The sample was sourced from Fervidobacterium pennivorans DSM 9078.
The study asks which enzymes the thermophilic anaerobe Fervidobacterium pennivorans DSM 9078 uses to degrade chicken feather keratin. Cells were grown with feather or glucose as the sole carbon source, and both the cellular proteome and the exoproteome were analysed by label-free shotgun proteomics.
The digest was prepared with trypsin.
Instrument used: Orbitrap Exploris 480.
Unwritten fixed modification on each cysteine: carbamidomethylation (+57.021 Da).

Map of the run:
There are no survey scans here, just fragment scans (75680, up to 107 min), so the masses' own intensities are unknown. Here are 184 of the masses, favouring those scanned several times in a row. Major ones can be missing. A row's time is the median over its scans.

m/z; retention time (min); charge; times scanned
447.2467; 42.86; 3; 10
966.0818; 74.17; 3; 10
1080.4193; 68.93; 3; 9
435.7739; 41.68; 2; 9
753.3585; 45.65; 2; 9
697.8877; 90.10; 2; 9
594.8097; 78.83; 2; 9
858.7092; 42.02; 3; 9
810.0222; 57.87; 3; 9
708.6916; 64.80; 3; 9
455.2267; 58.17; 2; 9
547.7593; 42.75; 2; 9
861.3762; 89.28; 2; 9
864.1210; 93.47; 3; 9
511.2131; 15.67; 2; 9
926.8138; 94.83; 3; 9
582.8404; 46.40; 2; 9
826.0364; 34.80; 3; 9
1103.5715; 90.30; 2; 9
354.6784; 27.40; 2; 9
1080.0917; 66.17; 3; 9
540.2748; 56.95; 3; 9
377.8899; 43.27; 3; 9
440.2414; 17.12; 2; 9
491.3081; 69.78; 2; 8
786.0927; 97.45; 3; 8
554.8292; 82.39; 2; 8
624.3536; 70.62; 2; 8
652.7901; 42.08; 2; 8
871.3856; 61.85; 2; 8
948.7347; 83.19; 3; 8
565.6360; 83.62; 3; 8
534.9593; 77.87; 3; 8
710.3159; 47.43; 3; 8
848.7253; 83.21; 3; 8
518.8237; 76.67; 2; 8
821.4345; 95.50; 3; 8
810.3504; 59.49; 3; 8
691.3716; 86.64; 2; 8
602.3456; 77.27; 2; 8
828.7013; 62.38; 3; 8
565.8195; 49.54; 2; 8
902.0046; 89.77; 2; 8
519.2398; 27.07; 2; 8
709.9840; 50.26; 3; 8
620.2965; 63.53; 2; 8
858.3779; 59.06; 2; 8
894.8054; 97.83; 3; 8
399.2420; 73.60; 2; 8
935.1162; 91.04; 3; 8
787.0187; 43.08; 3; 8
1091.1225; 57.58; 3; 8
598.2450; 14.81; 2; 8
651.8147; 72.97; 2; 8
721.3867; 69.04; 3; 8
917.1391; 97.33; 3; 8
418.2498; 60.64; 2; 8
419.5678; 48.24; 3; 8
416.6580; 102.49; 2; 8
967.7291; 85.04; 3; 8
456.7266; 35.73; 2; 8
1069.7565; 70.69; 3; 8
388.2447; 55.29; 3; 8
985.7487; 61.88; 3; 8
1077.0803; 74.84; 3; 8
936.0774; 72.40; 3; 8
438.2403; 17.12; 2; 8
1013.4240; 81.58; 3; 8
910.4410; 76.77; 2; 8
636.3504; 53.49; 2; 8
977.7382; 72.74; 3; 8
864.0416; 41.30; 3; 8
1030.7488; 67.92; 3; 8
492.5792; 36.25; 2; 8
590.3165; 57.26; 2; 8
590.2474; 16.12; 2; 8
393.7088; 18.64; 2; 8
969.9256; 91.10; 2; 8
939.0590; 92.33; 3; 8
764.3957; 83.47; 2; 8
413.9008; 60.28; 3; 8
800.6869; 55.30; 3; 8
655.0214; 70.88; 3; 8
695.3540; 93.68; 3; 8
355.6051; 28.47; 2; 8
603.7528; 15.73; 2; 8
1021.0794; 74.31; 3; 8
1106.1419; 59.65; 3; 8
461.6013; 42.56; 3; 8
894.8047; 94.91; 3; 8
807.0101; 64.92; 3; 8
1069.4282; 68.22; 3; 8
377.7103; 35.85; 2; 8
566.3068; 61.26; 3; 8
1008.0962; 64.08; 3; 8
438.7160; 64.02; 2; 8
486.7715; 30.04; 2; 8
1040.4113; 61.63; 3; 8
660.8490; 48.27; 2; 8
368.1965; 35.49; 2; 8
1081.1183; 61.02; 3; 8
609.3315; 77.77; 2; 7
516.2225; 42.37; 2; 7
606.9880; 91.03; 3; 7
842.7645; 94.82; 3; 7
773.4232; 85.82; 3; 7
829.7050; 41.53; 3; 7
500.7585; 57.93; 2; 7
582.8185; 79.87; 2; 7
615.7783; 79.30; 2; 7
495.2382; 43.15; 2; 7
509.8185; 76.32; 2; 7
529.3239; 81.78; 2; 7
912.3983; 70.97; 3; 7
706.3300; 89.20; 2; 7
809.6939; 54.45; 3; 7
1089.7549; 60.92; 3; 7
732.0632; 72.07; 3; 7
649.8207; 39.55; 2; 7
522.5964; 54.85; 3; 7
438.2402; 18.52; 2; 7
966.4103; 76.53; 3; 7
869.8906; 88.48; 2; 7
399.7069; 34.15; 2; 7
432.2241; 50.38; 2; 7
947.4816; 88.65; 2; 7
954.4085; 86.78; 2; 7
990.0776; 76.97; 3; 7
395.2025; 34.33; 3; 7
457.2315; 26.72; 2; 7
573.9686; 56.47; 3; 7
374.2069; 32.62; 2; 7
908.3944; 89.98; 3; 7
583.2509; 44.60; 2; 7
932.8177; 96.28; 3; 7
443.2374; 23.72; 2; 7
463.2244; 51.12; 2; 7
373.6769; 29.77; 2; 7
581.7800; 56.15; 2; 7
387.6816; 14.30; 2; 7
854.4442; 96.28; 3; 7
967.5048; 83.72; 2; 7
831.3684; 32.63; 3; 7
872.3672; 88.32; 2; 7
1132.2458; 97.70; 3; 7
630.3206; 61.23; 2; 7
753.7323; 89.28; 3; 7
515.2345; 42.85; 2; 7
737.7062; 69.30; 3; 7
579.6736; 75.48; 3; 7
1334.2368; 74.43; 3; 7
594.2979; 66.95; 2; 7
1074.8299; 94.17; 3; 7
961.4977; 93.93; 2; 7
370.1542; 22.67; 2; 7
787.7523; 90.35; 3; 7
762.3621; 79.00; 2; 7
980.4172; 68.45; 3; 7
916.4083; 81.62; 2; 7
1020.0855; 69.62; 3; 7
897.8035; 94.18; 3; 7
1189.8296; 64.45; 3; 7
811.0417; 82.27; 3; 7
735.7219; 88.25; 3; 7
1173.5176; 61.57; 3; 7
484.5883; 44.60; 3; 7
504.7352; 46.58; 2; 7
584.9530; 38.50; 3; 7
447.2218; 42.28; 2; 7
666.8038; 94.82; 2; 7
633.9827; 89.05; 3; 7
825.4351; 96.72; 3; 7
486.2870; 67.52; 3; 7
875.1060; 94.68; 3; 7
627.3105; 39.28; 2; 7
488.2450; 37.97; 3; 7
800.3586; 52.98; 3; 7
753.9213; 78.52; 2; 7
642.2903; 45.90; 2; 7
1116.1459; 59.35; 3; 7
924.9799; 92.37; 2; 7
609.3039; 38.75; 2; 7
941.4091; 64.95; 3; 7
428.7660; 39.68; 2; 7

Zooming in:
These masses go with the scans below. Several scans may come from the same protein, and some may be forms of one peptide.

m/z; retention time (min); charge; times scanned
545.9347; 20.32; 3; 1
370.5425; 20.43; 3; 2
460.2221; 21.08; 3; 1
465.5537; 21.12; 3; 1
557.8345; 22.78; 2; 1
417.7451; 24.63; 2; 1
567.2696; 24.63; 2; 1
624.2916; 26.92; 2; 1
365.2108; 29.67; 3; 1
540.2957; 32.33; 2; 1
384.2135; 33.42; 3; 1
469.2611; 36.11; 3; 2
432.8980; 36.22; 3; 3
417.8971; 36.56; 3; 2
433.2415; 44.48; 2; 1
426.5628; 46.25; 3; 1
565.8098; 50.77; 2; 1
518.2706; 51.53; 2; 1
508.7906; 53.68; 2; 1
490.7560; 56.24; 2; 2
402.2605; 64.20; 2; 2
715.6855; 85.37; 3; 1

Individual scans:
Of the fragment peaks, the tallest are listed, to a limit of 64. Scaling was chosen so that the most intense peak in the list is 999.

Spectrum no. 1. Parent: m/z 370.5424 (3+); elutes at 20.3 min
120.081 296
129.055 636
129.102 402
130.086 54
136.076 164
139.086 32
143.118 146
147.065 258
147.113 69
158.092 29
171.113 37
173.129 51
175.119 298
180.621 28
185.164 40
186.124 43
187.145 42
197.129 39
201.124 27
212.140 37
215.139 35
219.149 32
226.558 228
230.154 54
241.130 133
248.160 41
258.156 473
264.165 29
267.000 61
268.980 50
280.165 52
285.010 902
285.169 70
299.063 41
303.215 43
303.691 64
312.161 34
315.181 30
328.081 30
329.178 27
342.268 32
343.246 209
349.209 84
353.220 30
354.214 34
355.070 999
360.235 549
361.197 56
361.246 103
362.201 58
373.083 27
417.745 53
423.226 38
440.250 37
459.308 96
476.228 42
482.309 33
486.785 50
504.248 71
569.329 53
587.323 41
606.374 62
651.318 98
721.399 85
Possible sequences:
1. M[Oxidation]KIDFVGKR [99%]
Explained peaks: Imm-F = 120.081 | y1-NH3 = 158.092 | y1 = 175.119 | y3^2 = 180.621 | b2-CH4SO = 212.140 | y4^2 = 230.154 | y2 = 303.215 | y5^2 = 303.691 | parent-CH4SO^3 = 349.209 | y3 = 360.235 | y6^2 = 361.197 | y7^2 = 417.745 | b4-CH4SO = 440.250 | y4 = 459.308 | b4 = 504.248 | b5-CH4SO = 587.323 | y5 = 606.374 | b5 = 651.318 | y6 = 721.399

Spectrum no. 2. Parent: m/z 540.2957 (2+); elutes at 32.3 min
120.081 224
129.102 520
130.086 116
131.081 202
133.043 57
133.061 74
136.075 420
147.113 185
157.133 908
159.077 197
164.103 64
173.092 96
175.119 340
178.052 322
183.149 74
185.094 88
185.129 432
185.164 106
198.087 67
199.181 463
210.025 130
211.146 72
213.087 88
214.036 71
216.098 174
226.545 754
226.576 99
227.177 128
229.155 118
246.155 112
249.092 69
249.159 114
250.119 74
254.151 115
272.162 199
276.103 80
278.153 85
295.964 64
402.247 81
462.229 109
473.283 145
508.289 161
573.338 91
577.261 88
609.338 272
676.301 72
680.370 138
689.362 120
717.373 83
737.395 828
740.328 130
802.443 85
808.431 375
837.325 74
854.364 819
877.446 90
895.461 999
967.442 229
Possible sequences:
1. ALSAGATYVAR [99%]
Explained peaks: internal-SA-CO = 131.081 | Imm-Y = 136.075 | a2 = 157.133 | internal-SA = 159.077 | internal-AT = 173.092 | y1 = 175.119 | b2 = 185.129 | internal-SAG-H2O = 198.087 | internal-SAG = 216.098 | y2 = 246.155 | b3-H2O = 254.151 | b3 = 272.162 | y4 = 508.289 | y5 = 609.338 | y6 = 680.370 | y7 = 737.395 | y8 = 808.431 | y9-H2O = 877.446 | y9 = 895.461

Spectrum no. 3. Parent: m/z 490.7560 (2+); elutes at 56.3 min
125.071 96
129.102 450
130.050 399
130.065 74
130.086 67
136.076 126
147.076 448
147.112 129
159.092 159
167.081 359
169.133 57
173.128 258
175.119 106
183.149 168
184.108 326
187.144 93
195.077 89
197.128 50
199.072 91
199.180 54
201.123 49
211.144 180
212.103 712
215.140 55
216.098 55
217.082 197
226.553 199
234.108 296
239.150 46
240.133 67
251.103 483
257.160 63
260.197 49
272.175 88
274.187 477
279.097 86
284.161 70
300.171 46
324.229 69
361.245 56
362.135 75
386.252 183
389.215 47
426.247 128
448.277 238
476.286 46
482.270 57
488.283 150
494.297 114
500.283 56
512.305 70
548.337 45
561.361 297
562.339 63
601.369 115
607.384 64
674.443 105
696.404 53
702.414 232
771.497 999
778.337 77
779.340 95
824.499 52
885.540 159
Possible sequences:
1. DYTIVDVR [99%]
Explained peaks: Imm-Y = 136.076 | y1 = 175.119 | a2 = 251.103 | y2-NH3 = 257.160 | y2 = 274.187 | b2 = 279.097 | b3-H2O = 362.135 | y3 = 389.215 | y4 = 488.283 | y5 = 601.369 | y6 = 702.414

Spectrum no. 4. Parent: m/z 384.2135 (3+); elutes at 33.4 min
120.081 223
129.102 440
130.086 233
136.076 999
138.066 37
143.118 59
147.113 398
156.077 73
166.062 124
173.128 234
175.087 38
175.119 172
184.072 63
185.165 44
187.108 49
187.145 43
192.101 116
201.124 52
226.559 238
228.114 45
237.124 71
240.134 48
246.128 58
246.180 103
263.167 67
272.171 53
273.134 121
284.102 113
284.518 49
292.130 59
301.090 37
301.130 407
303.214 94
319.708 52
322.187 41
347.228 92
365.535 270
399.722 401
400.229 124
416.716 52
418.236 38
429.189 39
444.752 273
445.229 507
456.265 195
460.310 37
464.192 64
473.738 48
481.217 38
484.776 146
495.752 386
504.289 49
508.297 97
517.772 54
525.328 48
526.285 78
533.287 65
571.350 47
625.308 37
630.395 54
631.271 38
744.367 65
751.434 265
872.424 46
Possible sequences:
1. VYHYQLTVK [99%]
Explained peaks: y1-H2O = 129.102 | y1-NH3 = 130.086 | Imm-Y = 136.076 | y1 = 147.113 | y2 = 246.180 | b4-H2O^2 = 273.134 | y3 = 347.228 | internal-HYQ = 429.189 | y7^2 = 444.752 | y4 = 460.310 | internal-YHY = 464.192 | y8-NH3^2 = 517.772 | y8^2 = 526.285 | y5-NH3 = 571.350 | y6 = 751.434

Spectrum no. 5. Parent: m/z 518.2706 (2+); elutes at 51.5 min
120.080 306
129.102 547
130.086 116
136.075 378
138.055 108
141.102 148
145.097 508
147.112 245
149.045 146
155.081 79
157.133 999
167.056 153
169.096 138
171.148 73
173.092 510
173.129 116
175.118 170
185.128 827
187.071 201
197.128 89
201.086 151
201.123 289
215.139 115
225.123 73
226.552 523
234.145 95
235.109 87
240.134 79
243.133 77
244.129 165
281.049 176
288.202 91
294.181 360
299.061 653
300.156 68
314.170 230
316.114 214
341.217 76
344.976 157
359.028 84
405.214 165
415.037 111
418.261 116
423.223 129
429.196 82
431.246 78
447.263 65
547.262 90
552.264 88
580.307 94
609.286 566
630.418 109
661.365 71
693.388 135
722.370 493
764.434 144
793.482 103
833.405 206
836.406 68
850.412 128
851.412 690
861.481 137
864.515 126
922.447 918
Possible sequences:
1. IAELGEEFK [99%]
Explained peaks: Imm-F = 120.080 | y1-H2O = 129.102 | y1-NH3 = 130.086 | y1 = 147.112 | a2 = 157.133 | internal-AE-CO = 173.092 | b2 = 185.128 | internal-GE = 187.071 | internal-AE = 201.086 | internal-EL-CO = 215.139 | internal-EL-H2O = 225.123 | internal-EL = 243.133 | y2 = 294.181 | internal-ELG = 300.156 | b3 = 314.170 | internal-GEE = 316.114 | y3-H2O = 405.214 | y3 = 423.223 | internal-ELGE = 429.196 | y4 = 552.264 | y5 = 609.286 | y6 = 722.370 | y7-H2O = 833.405 | y7 = 851.412 | y8 = 922.447

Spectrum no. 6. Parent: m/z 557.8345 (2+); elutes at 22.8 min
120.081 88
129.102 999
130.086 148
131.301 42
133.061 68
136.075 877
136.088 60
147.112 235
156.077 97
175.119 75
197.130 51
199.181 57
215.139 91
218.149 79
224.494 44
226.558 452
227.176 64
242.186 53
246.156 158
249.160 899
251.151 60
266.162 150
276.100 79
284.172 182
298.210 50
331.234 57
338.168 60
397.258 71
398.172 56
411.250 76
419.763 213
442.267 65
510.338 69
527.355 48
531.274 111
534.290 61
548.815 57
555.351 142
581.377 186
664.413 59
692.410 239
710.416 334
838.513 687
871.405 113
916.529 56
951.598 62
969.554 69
Possible sequences:
1. YIKEALLHK [99%]
Explained peaks: y1-H2O = 129.102 | y1-NH3 = 130.086 | Imm-Y = 136.075 | y1 = 147.112 | internal-LL-CO = 199.181 | internal-LL = 227.176 | internal-IK = 242.186 | a2 = 249.160 | internal-LH = 251.151 | y2-H2O = 266.162 | y2 = 284.172 | internal-ALL = 298.210 | y3 = 397.258 | y7-NH3^2 = 411.250 | y7^2 = 419.763 | internal-IKEA = 442.267 | y4 = 510.338 | b4 = 534.290 | y5 = 581.377 | y6-H2O = 692.410 | y6 = 710.416 | y7 = 838.513 | y8 = 951.598

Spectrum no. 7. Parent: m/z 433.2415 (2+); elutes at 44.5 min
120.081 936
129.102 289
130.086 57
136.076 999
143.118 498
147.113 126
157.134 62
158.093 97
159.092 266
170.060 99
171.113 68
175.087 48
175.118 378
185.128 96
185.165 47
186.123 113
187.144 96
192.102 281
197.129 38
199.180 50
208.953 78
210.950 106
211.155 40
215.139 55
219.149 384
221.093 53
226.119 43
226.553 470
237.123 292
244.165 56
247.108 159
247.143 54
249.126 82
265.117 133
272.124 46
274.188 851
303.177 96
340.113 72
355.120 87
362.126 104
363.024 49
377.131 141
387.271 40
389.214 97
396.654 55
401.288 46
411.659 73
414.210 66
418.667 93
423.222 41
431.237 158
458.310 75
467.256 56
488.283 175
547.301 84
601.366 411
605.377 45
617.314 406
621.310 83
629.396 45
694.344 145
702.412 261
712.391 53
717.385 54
Against scan 3, this peptide measures about 115.03 Da lighter. The peaks in common include that scan's y1, y2, y3, y4, y5 and y6.
Possible sequences:
1. YTIVDVR [99%]
Explained peaks: Imm-Y = 136.076 | y1-NH3 = 158.093 | y1 = 175.118 | a2 = 237.123 | b2-H2O = 247.108 | b2 = 265.117 | y2 = 274.188 | y3 = 389.214 | y4 = 488.283 | y5 = 601.366 | y6 = 702.412

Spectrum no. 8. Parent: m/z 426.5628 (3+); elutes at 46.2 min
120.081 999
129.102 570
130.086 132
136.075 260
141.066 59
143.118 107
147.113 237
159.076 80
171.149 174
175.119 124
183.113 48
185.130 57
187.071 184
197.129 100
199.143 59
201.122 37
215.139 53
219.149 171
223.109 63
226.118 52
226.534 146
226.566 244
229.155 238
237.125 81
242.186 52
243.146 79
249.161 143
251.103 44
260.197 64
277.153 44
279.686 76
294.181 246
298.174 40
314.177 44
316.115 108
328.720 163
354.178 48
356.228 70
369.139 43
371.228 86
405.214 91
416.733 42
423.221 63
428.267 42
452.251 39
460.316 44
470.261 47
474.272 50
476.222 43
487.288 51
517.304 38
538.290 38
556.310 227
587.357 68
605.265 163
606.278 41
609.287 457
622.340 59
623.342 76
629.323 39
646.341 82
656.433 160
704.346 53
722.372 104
Compared with scan 5, the neutral mass is about 242.14 Da heavier. Shared peaks include that scan's y1, y2, y3, y5 and y6. Shifted by that mass: that scan's b3 to 556.310 (b5 here).
Possible sequences:
1. NKIAELGEEFK [99%]
Explained peaks: Imm-F = 120.081 | y1-H2O = 129.102 | y1-NH3 = 130.086 | y1 = 147.113 | b2-NH3 = 226.118 | b2 = 243.146 | y2-NH3 = 277.153 | y2 = 294.181 | internal-GEE = 316.115 | b3 = 356.228 | y3-H2O = 405.214 | y3 = 423.221 | b5 = 556.310 | y5 = 609.287 | y6 = 722.372

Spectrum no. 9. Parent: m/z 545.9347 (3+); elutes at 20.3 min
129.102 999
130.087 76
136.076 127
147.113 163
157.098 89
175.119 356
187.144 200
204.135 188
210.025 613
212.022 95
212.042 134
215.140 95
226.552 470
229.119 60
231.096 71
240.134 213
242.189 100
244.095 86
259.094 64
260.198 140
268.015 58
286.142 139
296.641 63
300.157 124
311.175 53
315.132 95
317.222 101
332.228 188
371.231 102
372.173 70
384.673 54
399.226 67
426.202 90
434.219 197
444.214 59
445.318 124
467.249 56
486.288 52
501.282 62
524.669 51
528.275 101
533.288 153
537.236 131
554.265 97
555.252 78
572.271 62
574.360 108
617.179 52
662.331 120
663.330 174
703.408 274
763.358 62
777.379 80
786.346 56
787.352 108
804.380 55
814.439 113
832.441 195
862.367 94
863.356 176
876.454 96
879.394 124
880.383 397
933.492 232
Possible sequences:
1. EKADQMTEEELKGK [99%]
Explained peaks: y1-H2O = 129.102 | y1-NH3 = 130.087 | y1 = 147.113 | y2 = 204.135 | b2-H2O = 240.134 | b3-H2O = 311.175 | internal-ADQ = 315.132 | y3 = 332.228 | internal-ELK = 371.231 | b4-H2O = 426.202 | b4 = 444.214 | y4 = 445.318 | y8^2 = 467.249 | b5-H2O = 554.265 | b5 = 572.271 | y5 = 574.360 | y6 = 703.408 | b7-H2O = 786.346 | y7-H2O = 814.439 | y7 = 832.441 | y8 = 933.492

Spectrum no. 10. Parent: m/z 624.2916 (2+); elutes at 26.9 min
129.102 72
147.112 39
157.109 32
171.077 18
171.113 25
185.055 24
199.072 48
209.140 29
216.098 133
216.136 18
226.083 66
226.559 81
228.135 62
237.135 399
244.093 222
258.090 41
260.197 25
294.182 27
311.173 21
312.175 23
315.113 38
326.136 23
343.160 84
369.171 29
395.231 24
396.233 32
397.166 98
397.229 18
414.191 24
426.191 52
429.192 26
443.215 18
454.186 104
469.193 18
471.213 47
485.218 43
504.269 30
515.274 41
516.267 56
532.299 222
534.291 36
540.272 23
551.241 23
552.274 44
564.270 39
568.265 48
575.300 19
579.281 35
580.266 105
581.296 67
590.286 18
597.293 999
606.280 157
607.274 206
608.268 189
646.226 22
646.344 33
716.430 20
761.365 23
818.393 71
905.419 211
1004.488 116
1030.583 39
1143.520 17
Possible sequences:
1. NEVSGDAADEIK [99%]
Explained peaks: y1-H2O = 129.102 | y1 = 147.112 | a2 = 216.098 | b2-H2O = 226.083 | b2 = 244.093 | y2 = 260.197 | b3-NH3 = 326.136 | b3 = 343.160 | y4 = 504.269 | y5 = 575.300 | y6 = 646.344 | y7 = 761.365 | y8 = 818.393 | y9 = 905.419 | y10 = 1004.488

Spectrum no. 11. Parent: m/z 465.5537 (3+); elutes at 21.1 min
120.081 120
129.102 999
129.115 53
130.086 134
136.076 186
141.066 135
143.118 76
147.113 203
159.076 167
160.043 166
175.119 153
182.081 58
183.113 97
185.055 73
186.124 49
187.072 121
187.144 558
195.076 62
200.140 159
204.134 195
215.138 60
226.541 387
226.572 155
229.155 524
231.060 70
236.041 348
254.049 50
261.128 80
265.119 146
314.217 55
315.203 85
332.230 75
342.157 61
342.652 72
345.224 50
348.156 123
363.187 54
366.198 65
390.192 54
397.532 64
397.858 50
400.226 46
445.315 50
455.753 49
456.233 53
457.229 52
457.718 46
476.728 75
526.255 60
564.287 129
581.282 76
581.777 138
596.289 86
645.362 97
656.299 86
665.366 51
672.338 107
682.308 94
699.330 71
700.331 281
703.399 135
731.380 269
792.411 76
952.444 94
Relative to scan 9, this peptide measures about 241.14 Da lighter. Recurring here: that scan's y1, y2, y3, y4 and y6.
Possible sequences:
1. ADQM[Oxidation]TEEELKGK [90%]
Explained peaks: y1-H2O = 129.102 | y1-NH3 = 130.086 | y1 = 147.113 | a2 = 159.076 | y2-H2O = 186.124 | b2 = 187.072 | y2 = 204.134 | y3-NH3 = 315.203 | y3 = 332.230 | y4 = 445.315 | y10-NH3^2 = 596.289 | y6 = 703.399

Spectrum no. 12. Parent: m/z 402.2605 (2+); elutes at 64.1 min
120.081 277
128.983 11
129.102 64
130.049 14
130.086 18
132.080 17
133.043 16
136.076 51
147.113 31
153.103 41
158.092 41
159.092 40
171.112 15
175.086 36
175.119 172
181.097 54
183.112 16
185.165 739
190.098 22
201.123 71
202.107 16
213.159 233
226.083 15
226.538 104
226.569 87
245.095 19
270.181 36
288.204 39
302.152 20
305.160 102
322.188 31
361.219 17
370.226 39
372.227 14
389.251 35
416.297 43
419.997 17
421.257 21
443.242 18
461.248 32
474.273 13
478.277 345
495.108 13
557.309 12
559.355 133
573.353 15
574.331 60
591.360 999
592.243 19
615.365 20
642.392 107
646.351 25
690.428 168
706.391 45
Possible sequences:
1. IVIGVFR [95%]
Explained peaks: Imm-F = 120.081 | y1-NH3 = 158.092 | internal-IG = 171.112 | y1 = 175.119 | a2 = 185.165 | b2 = 213.159 | internal-VIG = 270.181 | y2-NH3 = 305.160 | y2 = 322.188 | y3 = 421.257 | y4-NH3 = 461.248 | y4 = 478.277 | y5-NH3 = 574.331 | y5 = 591.360 | y6 = 690.428

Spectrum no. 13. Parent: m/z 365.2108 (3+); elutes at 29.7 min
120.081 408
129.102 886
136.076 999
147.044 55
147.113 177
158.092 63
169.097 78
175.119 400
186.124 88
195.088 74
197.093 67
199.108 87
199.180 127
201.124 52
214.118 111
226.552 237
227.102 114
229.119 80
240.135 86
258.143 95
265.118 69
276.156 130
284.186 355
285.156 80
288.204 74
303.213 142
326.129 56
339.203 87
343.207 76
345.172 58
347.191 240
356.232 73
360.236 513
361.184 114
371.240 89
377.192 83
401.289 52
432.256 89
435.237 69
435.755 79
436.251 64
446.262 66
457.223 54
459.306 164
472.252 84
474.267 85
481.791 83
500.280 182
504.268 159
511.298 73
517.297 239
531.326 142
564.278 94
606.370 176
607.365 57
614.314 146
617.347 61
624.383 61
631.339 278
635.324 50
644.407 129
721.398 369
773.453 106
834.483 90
Against scan 1, this peptide measures about 15.99 Da lighter. Shared peaks include that scan's y1, y2, y3, y4, y5 and y6. Shifted by that mass: that scan's b5 to 635.324.
Possible sequences:
1. MKIDFVGKR [99%]
Explained peaks: Imm-F = 120.081 | y1-NH3 = 158.092 | y1 = 175.119 | y2 = 303.213 | y3-NH3 = 343.207 | y3 = 360.236 | y4 = 459.306 | y8^2 = 481.791 | y5 = 606.370 | b5 = 635.324 | y6 = 721.398 | y7 = 834.483

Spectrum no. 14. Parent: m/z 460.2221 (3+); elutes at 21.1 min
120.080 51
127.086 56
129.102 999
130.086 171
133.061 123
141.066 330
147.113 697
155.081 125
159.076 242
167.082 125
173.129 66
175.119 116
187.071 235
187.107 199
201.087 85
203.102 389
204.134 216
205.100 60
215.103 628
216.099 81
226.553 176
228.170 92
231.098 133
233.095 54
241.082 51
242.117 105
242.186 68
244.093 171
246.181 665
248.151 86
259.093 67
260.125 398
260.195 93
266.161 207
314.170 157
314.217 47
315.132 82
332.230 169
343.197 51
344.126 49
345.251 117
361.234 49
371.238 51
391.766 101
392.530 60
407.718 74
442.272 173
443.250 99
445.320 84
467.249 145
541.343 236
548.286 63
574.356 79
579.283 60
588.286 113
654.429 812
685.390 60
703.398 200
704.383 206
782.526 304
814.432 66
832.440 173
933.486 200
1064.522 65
Against scan 11, the neutral mass is about 15.99 Da lighter. Recurring here: scan 11's b2, y1, y2, y3 and y6.
Possible sequences:
1. ADQMTEEELKGK [99%]
Explained peaks: y1-H2O = 129.102 | y1-NH3 = 130.086 | y1 = 147.113 | a2 = 159.076 | b2 = 187.071 | y2-NH3 = 187.107 | y2 = 204.134 | y3-H2O = 314.217 | b3 = 315.132 | y3 = 332.230 | y6-H2O^2 = 343.197 | y7-H2O^2 = 407.718 | y8^2 = 467.249 | y5 = 574.356 | y10-NH3^2 = 588.286 | y6-H2O = 685.390 | y6 = 703.398 | y7-H2O = 814.432 | y7 = 832.440 | y8 = 933.486 | y9 = 1064.522
Another precursor seems to contribute: HKLGLPVR, 2+, precursor 460.30. Ions: y1 = 175.119 | b2 = 266.161 | y3 = 371.238 | y5 = 541.343 | y6 = 654.429 | y7 = 782.526

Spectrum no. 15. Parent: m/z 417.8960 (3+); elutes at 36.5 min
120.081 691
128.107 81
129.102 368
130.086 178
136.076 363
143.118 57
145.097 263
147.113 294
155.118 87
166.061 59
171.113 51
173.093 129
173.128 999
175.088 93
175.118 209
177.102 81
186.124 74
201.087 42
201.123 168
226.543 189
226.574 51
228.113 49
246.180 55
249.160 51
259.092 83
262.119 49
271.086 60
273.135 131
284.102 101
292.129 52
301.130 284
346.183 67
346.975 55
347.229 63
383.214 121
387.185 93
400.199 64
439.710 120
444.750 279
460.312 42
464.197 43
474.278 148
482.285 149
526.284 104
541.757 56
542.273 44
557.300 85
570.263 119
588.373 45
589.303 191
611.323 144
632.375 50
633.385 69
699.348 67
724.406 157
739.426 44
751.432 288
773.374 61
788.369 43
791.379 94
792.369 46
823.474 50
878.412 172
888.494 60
Against scan 4, the neutral mass is about 101.05 Da heavier. Shared peaks include that scan's y1, y2, y3, y4, y6, y7^2 and y8^2.
Possible sequences:
1. TVYHYQLTVK [99%]
Explained peaks: y1-H2O = 129.102 | y1-NH3 = 130.086 | Imm-Y = 136.076 | y1 = 147.113 | a2 = 173.128 | b2 = 201.123 | y2 = 246.180 | y3 = 347.229 | internal-VYH = 400.199 | y7^2 = 444.750 | y4 = 460.312 | y8^2 = 526.284 | internal-HYQL = 542.273 | y5 = 588.373 | y6 = 751.432 | b6 = 792.369 | y7 = 888.494

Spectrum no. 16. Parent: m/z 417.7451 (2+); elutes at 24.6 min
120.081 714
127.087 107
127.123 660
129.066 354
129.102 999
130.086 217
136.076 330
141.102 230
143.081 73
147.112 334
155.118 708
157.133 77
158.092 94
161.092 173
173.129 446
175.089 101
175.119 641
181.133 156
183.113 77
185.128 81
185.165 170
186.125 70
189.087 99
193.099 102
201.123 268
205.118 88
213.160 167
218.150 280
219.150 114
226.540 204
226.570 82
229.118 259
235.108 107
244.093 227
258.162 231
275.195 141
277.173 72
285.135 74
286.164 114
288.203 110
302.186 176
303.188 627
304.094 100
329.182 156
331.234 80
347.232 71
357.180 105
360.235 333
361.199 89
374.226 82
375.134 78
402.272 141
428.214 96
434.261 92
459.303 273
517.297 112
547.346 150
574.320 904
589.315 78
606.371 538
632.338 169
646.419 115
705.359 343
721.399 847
Compared with scan 13, the neutral mass is about 259.13 Da lighter. Recurring here: that scan's y1, y3, y4, y5 and y6.
Possible sequences:
1. IDFVGKR [80%]
Explained peaks: Imm-F = 120.081 | y1-NH3 = 158.092 | y1 = 175.119 | a2 = 201.123 | b2 = 229.118 | y3 = 360.235 | y6^2 = 361.199 | y4 = 459.303 | y5 = 606.371 | y6 = 721.399

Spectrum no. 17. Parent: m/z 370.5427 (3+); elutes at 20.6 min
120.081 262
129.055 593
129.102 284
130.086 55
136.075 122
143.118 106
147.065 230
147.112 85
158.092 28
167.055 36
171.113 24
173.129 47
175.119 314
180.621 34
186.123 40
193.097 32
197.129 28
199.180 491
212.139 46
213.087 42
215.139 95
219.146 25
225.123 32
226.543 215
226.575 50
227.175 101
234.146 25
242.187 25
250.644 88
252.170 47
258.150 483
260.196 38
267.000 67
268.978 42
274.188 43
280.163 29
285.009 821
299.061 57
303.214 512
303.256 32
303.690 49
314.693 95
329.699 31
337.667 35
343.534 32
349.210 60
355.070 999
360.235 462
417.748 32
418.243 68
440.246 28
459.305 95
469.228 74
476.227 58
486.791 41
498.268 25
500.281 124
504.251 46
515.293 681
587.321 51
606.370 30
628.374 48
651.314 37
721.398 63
Same precursor as scan 1 and at about the same time. The peaks in common include that scan's y2, y3, y3^2, y4, y5, y5^2, y6 and y7^2.
Possible sequences:
1. M[Oxidation]KIDFVGKR [98%]
Explained peaks: Imm-F = 120.081 | y1-NH3 = 158.092 | y1 = 175.119 | y3^2 = 180.621 | b2-CH4SO = 212.139 | y2 = 303.214 | y5^2 = 303.690 | parent-CH4SO^3 = 349.210 | y3 = 360.235 | y7^2 = 417.748 | y4 = 459.305 | b4 = 504.251 | b5-CH4SO = 587.321 | y5 = 606.370 | b5 = 651.314 | y6 = 721.398

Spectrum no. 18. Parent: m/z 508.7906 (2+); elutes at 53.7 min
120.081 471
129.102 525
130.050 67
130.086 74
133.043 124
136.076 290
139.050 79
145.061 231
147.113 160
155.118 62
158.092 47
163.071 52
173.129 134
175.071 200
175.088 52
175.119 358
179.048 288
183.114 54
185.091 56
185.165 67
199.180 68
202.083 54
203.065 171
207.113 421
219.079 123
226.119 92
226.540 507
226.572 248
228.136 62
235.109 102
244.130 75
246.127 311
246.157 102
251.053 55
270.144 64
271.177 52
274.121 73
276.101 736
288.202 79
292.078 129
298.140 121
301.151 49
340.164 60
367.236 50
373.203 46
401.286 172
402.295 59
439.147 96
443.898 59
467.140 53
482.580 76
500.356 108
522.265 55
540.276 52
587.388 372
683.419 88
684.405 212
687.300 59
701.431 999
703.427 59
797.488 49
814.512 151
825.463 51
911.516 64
Possible sequences:
1. DSINSVIIR [99%]
Explained peaks: y1-NH3 = 158.092 | a2 = 175.071 | y1 = 175.119 | b2 = 203.065 | y2-NH3 = 271.177 | y2 = 288.202 | b3-H2O = 298.140 | internal-NSV = 301.151 | y3 = 401.286 | y4 = 500.356 | y5 = 587.388 | y6-H2O = 683.419 | y6-NH3 = 684.405 | y6 = 701.431 | y7-NH3 = 797.488 | y7 = 814.512

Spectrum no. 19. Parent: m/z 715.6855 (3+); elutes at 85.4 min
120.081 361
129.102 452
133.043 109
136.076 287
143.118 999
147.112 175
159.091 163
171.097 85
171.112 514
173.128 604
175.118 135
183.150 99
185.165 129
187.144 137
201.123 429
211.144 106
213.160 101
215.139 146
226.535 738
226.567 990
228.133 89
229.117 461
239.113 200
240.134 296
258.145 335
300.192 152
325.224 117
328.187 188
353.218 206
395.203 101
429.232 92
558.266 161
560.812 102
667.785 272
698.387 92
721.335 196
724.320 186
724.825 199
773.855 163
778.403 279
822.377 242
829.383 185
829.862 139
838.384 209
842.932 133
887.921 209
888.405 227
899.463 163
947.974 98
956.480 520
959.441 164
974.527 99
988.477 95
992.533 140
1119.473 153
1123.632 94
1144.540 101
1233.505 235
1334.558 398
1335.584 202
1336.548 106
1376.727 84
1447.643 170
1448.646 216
Possible sequences:
1. GISIVEVLTNCHTYYGRY [99%]
Explained peaks: Imm-C(cam) = 133.043 | Imm-Y = 136.076 | a2 = 143.118 | b2 = 171.112 | b3-H2O = 240.134 | b3 = 258.145 | internal-SIV = 300.192 | internal-VEV = 328.187 | b4-H2O = 353.218 | y3 = 395.203 | internal-SIVE = 429.232 | y4 = 558.266 | y10^2 = 667.785 | y5 = 721.335 | y11^2 = 724.320 | y11^2 iso1 = 724.825 | y12^2 = 773.855 | y6 = 822.377 | y13-H2O^2 = 829.383 | y13-NH3^2 = 829.862 | y13^2 = 838.384 | y14^2 = 887.921 | y7 = 959.441 | y8 = 1119.473 | y9 = 1233.505 | y10 = 1334.558 | y11 = 1447.643 | y11 iso1 = 1448.646

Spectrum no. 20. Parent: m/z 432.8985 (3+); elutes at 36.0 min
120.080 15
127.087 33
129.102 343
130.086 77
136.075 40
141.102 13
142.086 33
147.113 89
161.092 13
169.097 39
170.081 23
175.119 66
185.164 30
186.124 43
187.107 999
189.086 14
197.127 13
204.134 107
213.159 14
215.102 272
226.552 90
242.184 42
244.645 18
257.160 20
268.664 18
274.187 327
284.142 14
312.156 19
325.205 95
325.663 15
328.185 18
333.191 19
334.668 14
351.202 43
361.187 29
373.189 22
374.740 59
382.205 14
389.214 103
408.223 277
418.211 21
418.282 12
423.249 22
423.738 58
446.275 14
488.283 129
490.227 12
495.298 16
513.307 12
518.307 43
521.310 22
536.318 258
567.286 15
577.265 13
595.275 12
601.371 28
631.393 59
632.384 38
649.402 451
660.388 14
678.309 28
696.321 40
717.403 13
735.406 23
Relative to scan 3, this peptide measures about 316.18 Da heavier. The peaks in common include scan 3's y1, y2, y3, y4 and y5. Moved by the same mass: that scan's b2 to 595.275 (b5 here).
Possible sequences:
1. TSKDYTIVDVR [99%]
Explained peaks: Imm-Y = 136.075 | a2 = 161.092 | y1 = 175.119 | b2 = 189.086 | y4^2 = 244.645 | y2-NH3 = 257.160 | y2 = 274.187 | y3 = 389.214 | y4 = 488.283 | b5-H2O = 577.265 | b5 = 595.275 | y5 = 601.371 | b6-H2O = 678.309 | b6 = 696.321
Another precursor seems to contribute: DVLKGFGK, 2+, precursor 432.25. Ions: y1 = 147.113 | y2 = 204.134 | b2 = 215.102 | b3 = 328.185 | y3 = 351.202 | y4 = 408.223 | b5 = 513.307 | y5 = 536.318 | y6 = 649.402

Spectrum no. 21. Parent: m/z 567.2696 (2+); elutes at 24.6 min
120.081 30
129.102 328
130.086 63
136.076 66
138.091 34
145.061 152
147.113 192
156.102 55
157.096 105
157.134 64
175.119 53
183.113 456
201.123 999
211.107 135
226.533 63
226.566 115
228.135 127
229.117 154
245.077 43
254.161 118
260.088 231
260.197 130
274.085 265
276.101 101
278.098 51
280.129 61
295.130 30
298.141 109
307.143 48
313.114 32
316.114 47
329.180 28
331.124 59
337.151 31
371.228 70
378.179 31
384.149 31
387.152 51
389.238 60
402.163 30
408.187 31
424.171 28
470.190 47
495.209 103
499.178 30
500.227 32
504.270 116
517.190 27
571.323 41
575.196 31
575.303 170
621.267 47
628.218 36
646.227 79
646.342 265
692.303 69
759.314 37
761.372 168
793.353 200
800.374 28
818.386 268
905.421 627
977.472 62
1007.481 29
Relative to scan 10, the neutral mass is about 114.04 Da lighter. Shared peaks include that scan's y1, y2, y4, y5, y6, y7, y8 and y9. Shifted by that mass: that scan's b3 to 229.117 (b2 here).
Possible sequences:
1. EVSGDAADEIK [99%]
Explained peaks: y1-H2O = 129.102 | y1-NH3 = 130.086 | internal-SG = 145.061 | y1 = 147.113 | a2 = 201.123 | b2-H2O = 211.107 | b2 = 229.117 | internal-DE = 245.077 | internal-SGD = 260.088 | y2 = 260.197 | b3-H2O = 298.141 | internal-ADE = 316.114 | internal-SGDA = 331.124 | y3-H2O = 371.228 | internal-AADE = 387.152 | y3 = 389.238 | b5-H2O = 470.190 | y4 = 504.270 | y5 = 575.303 | y6 = 646.342 | y7 = 761.372 | y8-H2O = 800.374 | y8 = 818.386 | y9 = 905.421

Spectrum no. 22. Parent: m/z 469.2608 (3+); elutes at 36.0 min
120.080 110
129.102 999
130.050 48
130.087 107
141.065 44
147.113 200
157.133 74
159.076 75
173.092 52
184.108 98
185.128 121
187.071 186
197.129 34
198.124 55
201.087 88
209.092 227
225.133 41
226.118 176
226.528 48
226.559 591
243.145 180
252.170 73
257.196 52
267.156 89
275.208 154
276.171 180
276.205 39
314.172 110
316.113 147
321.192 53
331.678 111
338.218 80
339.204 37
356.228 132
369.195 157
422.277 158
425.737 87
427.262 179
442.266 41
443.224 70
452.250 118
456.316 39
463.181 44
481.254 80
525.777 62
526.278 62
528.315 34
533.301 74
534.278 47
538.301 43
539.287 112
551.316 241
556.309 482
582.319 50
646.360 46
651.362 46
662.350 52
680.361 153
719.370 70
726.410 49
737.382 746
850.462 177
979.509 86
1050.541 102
Relative to scan 8, the neutral mass is about 128.09 Da heavier. Recurring here: that scan's b2, b3, b5 and y1. Moved by the same mass: scan 8's y2 to 422.277 (y3 here), y3 to 551.316 (y4 here), y5 to 737.382 (y6 here), y6 to 850.462 (y7 here).
Possible sequences:
1. NKIAELGEEFKK [99%]
Explained peaks: Imm-F = 120.080 | y1-H2O = 129.102 | y1-NH3 = 130.087 | y1 = 147.113 | internal-IA-CO = 157.133 | internal-GE-CO = 159.076 | internal-AE-CO = 173.092 | internal-IA = 185.128 | internal-GE = 187.071 | internal-AE = 201.087 | b2-H2O = 225.133 | b2-NH3 = 226.118 | b2 = 243.145 | y2-H2O = 257.196 | y4-H2O^2 = 267.156 | y2 = 275.208 | internal-FK = 276.171 | internal-IAE = 314.172 | internal-GEE = 316.113 | y5-H2O^2 = 331.678 | b3-H2O = 338.218 | b3-NH3 = 339.204 | b3 = 356.228 | y6^2 = 369.195 | y3 = 422.277 | y7^2 = 425.737 | b4 = 427.262 | internal-KIAE = 442.266 | internal-GEEF = 463.181 | y8-H2O^2 = 481.254 | y9^2 = 525.777 | y9^2 iso1 = 526.278 | a5 = 528.315 | b5-H2O = 538.301 | b5-NH3 = 539.287 | y4 = 551.316 | b5 = 556.309 | y10^2 = 582.319 | y11^2 = 646.360 | y5-H2O = 662.350 | y5 = 680.361 | y6-H2O = 719.370 | b7 = 726.410 | y6 = 737.382 | y7 = 850.462 | y8 = 979.509 | y9 = 1050.541

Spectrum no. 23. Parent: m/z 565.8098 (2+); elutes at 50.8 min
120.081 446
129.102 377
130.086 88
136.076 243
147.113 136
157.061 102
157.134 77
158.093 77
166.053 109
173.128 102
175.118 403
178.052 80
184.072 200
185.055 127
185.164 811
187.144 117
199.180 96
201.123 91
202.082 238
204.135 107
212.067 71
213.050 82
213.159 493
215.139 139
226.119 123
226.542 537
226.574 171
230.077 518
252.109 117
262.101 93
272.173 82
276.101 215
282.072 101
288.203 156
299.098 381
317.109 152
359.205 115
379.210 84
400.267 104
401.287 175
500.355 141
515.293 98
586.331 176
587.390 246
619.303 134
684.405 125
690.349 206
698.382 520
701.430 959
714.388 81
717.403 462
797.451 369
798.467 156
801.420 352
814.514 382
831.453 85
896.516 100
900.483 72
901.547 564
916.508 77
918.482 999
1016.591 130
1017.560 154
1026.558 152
Relative to scan 18, the neutral mass is about 114.04 Da heavier. The peaks in common include scan 18's y1, y2, y3, y4, y5, y6 and y7. Moved by the same mass: scan 18's b2 to 317.109 (b3 here).
Possible sequences:
1. NDSINSVIIR [99%]
Explained peaks: y1-NH3 = 158.093 | y1 = 175.118 | a2 = 202.082 | b2-H2O = 212.067 | b2-NH3 = 213.050 | b2 = 230.077 | y2 = 288.203 | b3-H2O = 299.098 | b3 = 317.109 | y3 = 401.287 | y4 = 500.355 | y5 = 587.390 | y6-NH3 = 684.405 | y6 = 701.430 | y7 = 814.514 | y8 = 901.547

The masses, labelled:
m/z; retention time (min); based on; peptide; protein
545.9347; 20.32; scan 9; EKADQMTEEELKGK; 2-oxoacid:ferredoxin oxidoreductase, beta subunit (H9UCJ5)
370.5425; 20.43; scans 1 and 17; M[Oxidation]KIDFVGKR; secF
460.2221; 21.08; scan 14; ADQMTEEELKGK; 2-oxoacid:ferredoxin oxidoreductase, beta subunit (H9UCJ5)
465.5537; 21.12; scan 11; ADQM[Oxidation]TEEELKGK; 2-oxoacid:ferredoxin oxidoreductase, beta subunit (H9UCJ5)
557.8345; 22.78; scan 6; YIKEALLHK; 2-oxoacid:ferredoxin oxidoreductase, beta subunit (H9UCJ5)
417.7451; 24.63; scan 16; IDFVGKR (uncertain); secF, if the peptide is right
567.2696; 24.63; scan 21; EVSGDAADEIK; secF
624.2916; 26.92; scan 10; NEVSGDAADEIK; secF
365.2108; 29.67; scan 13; MKIDFVGKR; secF
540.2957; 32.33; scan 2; ALSAGATYVAR; 2-oxoacid:ferredoxin oxidoreductase, beta subunit (H9UCJ5)
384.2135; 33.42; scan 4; VYHYQLTVK; 2-oxoacid:ferredoxin oxidoreductase, beta subunit (H9UCJ5)
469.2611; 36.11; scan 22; NKIAELGEEFKK; secF
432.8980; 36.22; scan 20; TSKDYTIVDVR; secF
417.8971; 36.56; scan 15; TVYHYQLTVK; 2-oxoacid:ferredoxin oxidoreductase, beta subunit (H9UCJ5)
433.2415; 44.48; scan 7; YTIVDVR; secF
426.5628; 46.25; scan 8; NKIAELGEEFK; secF
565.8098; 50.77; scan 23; NDSINSVIIR; secF
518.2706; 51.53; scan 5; IAELGEEFK; secF
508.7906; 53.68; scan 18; DSINSVIIR; secF
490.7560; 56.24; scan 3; DYTIVDVR; secF
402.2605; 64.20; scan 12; IVIGVFR; 2-oxoacid:ferredoxin oxidoreductase, beta subunit (H9UCJ5)
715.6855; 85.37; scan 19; GISIVEVLTNCHTYYGRY; 2-oxoacid:ferredoxin oxidoreductase, beta subunit (H9UCJ5)

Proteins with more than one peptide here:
- Scans 1, 3, 5, 7, 8, 10, 13, 17, 18, 20, 21, 22 and 23: 11 peptides of Protein-export membrane protein SecF (secF, H9UE73). These scans cover residues 1-9, 48-70, 127-138 and 233-242 of its 298 residues. Scan 16 may belong here too.
- Scans 2, 4, 6, 9, 11, 12, 14, 15 and 19: 8 peptides of 2-oxoacid:ferredoxin oxidoreductase, beta subunit (Ferpe_1137, H9UCJ5). These scans cover residues 162-172, 174-210 and 231-251 of its 274 residues.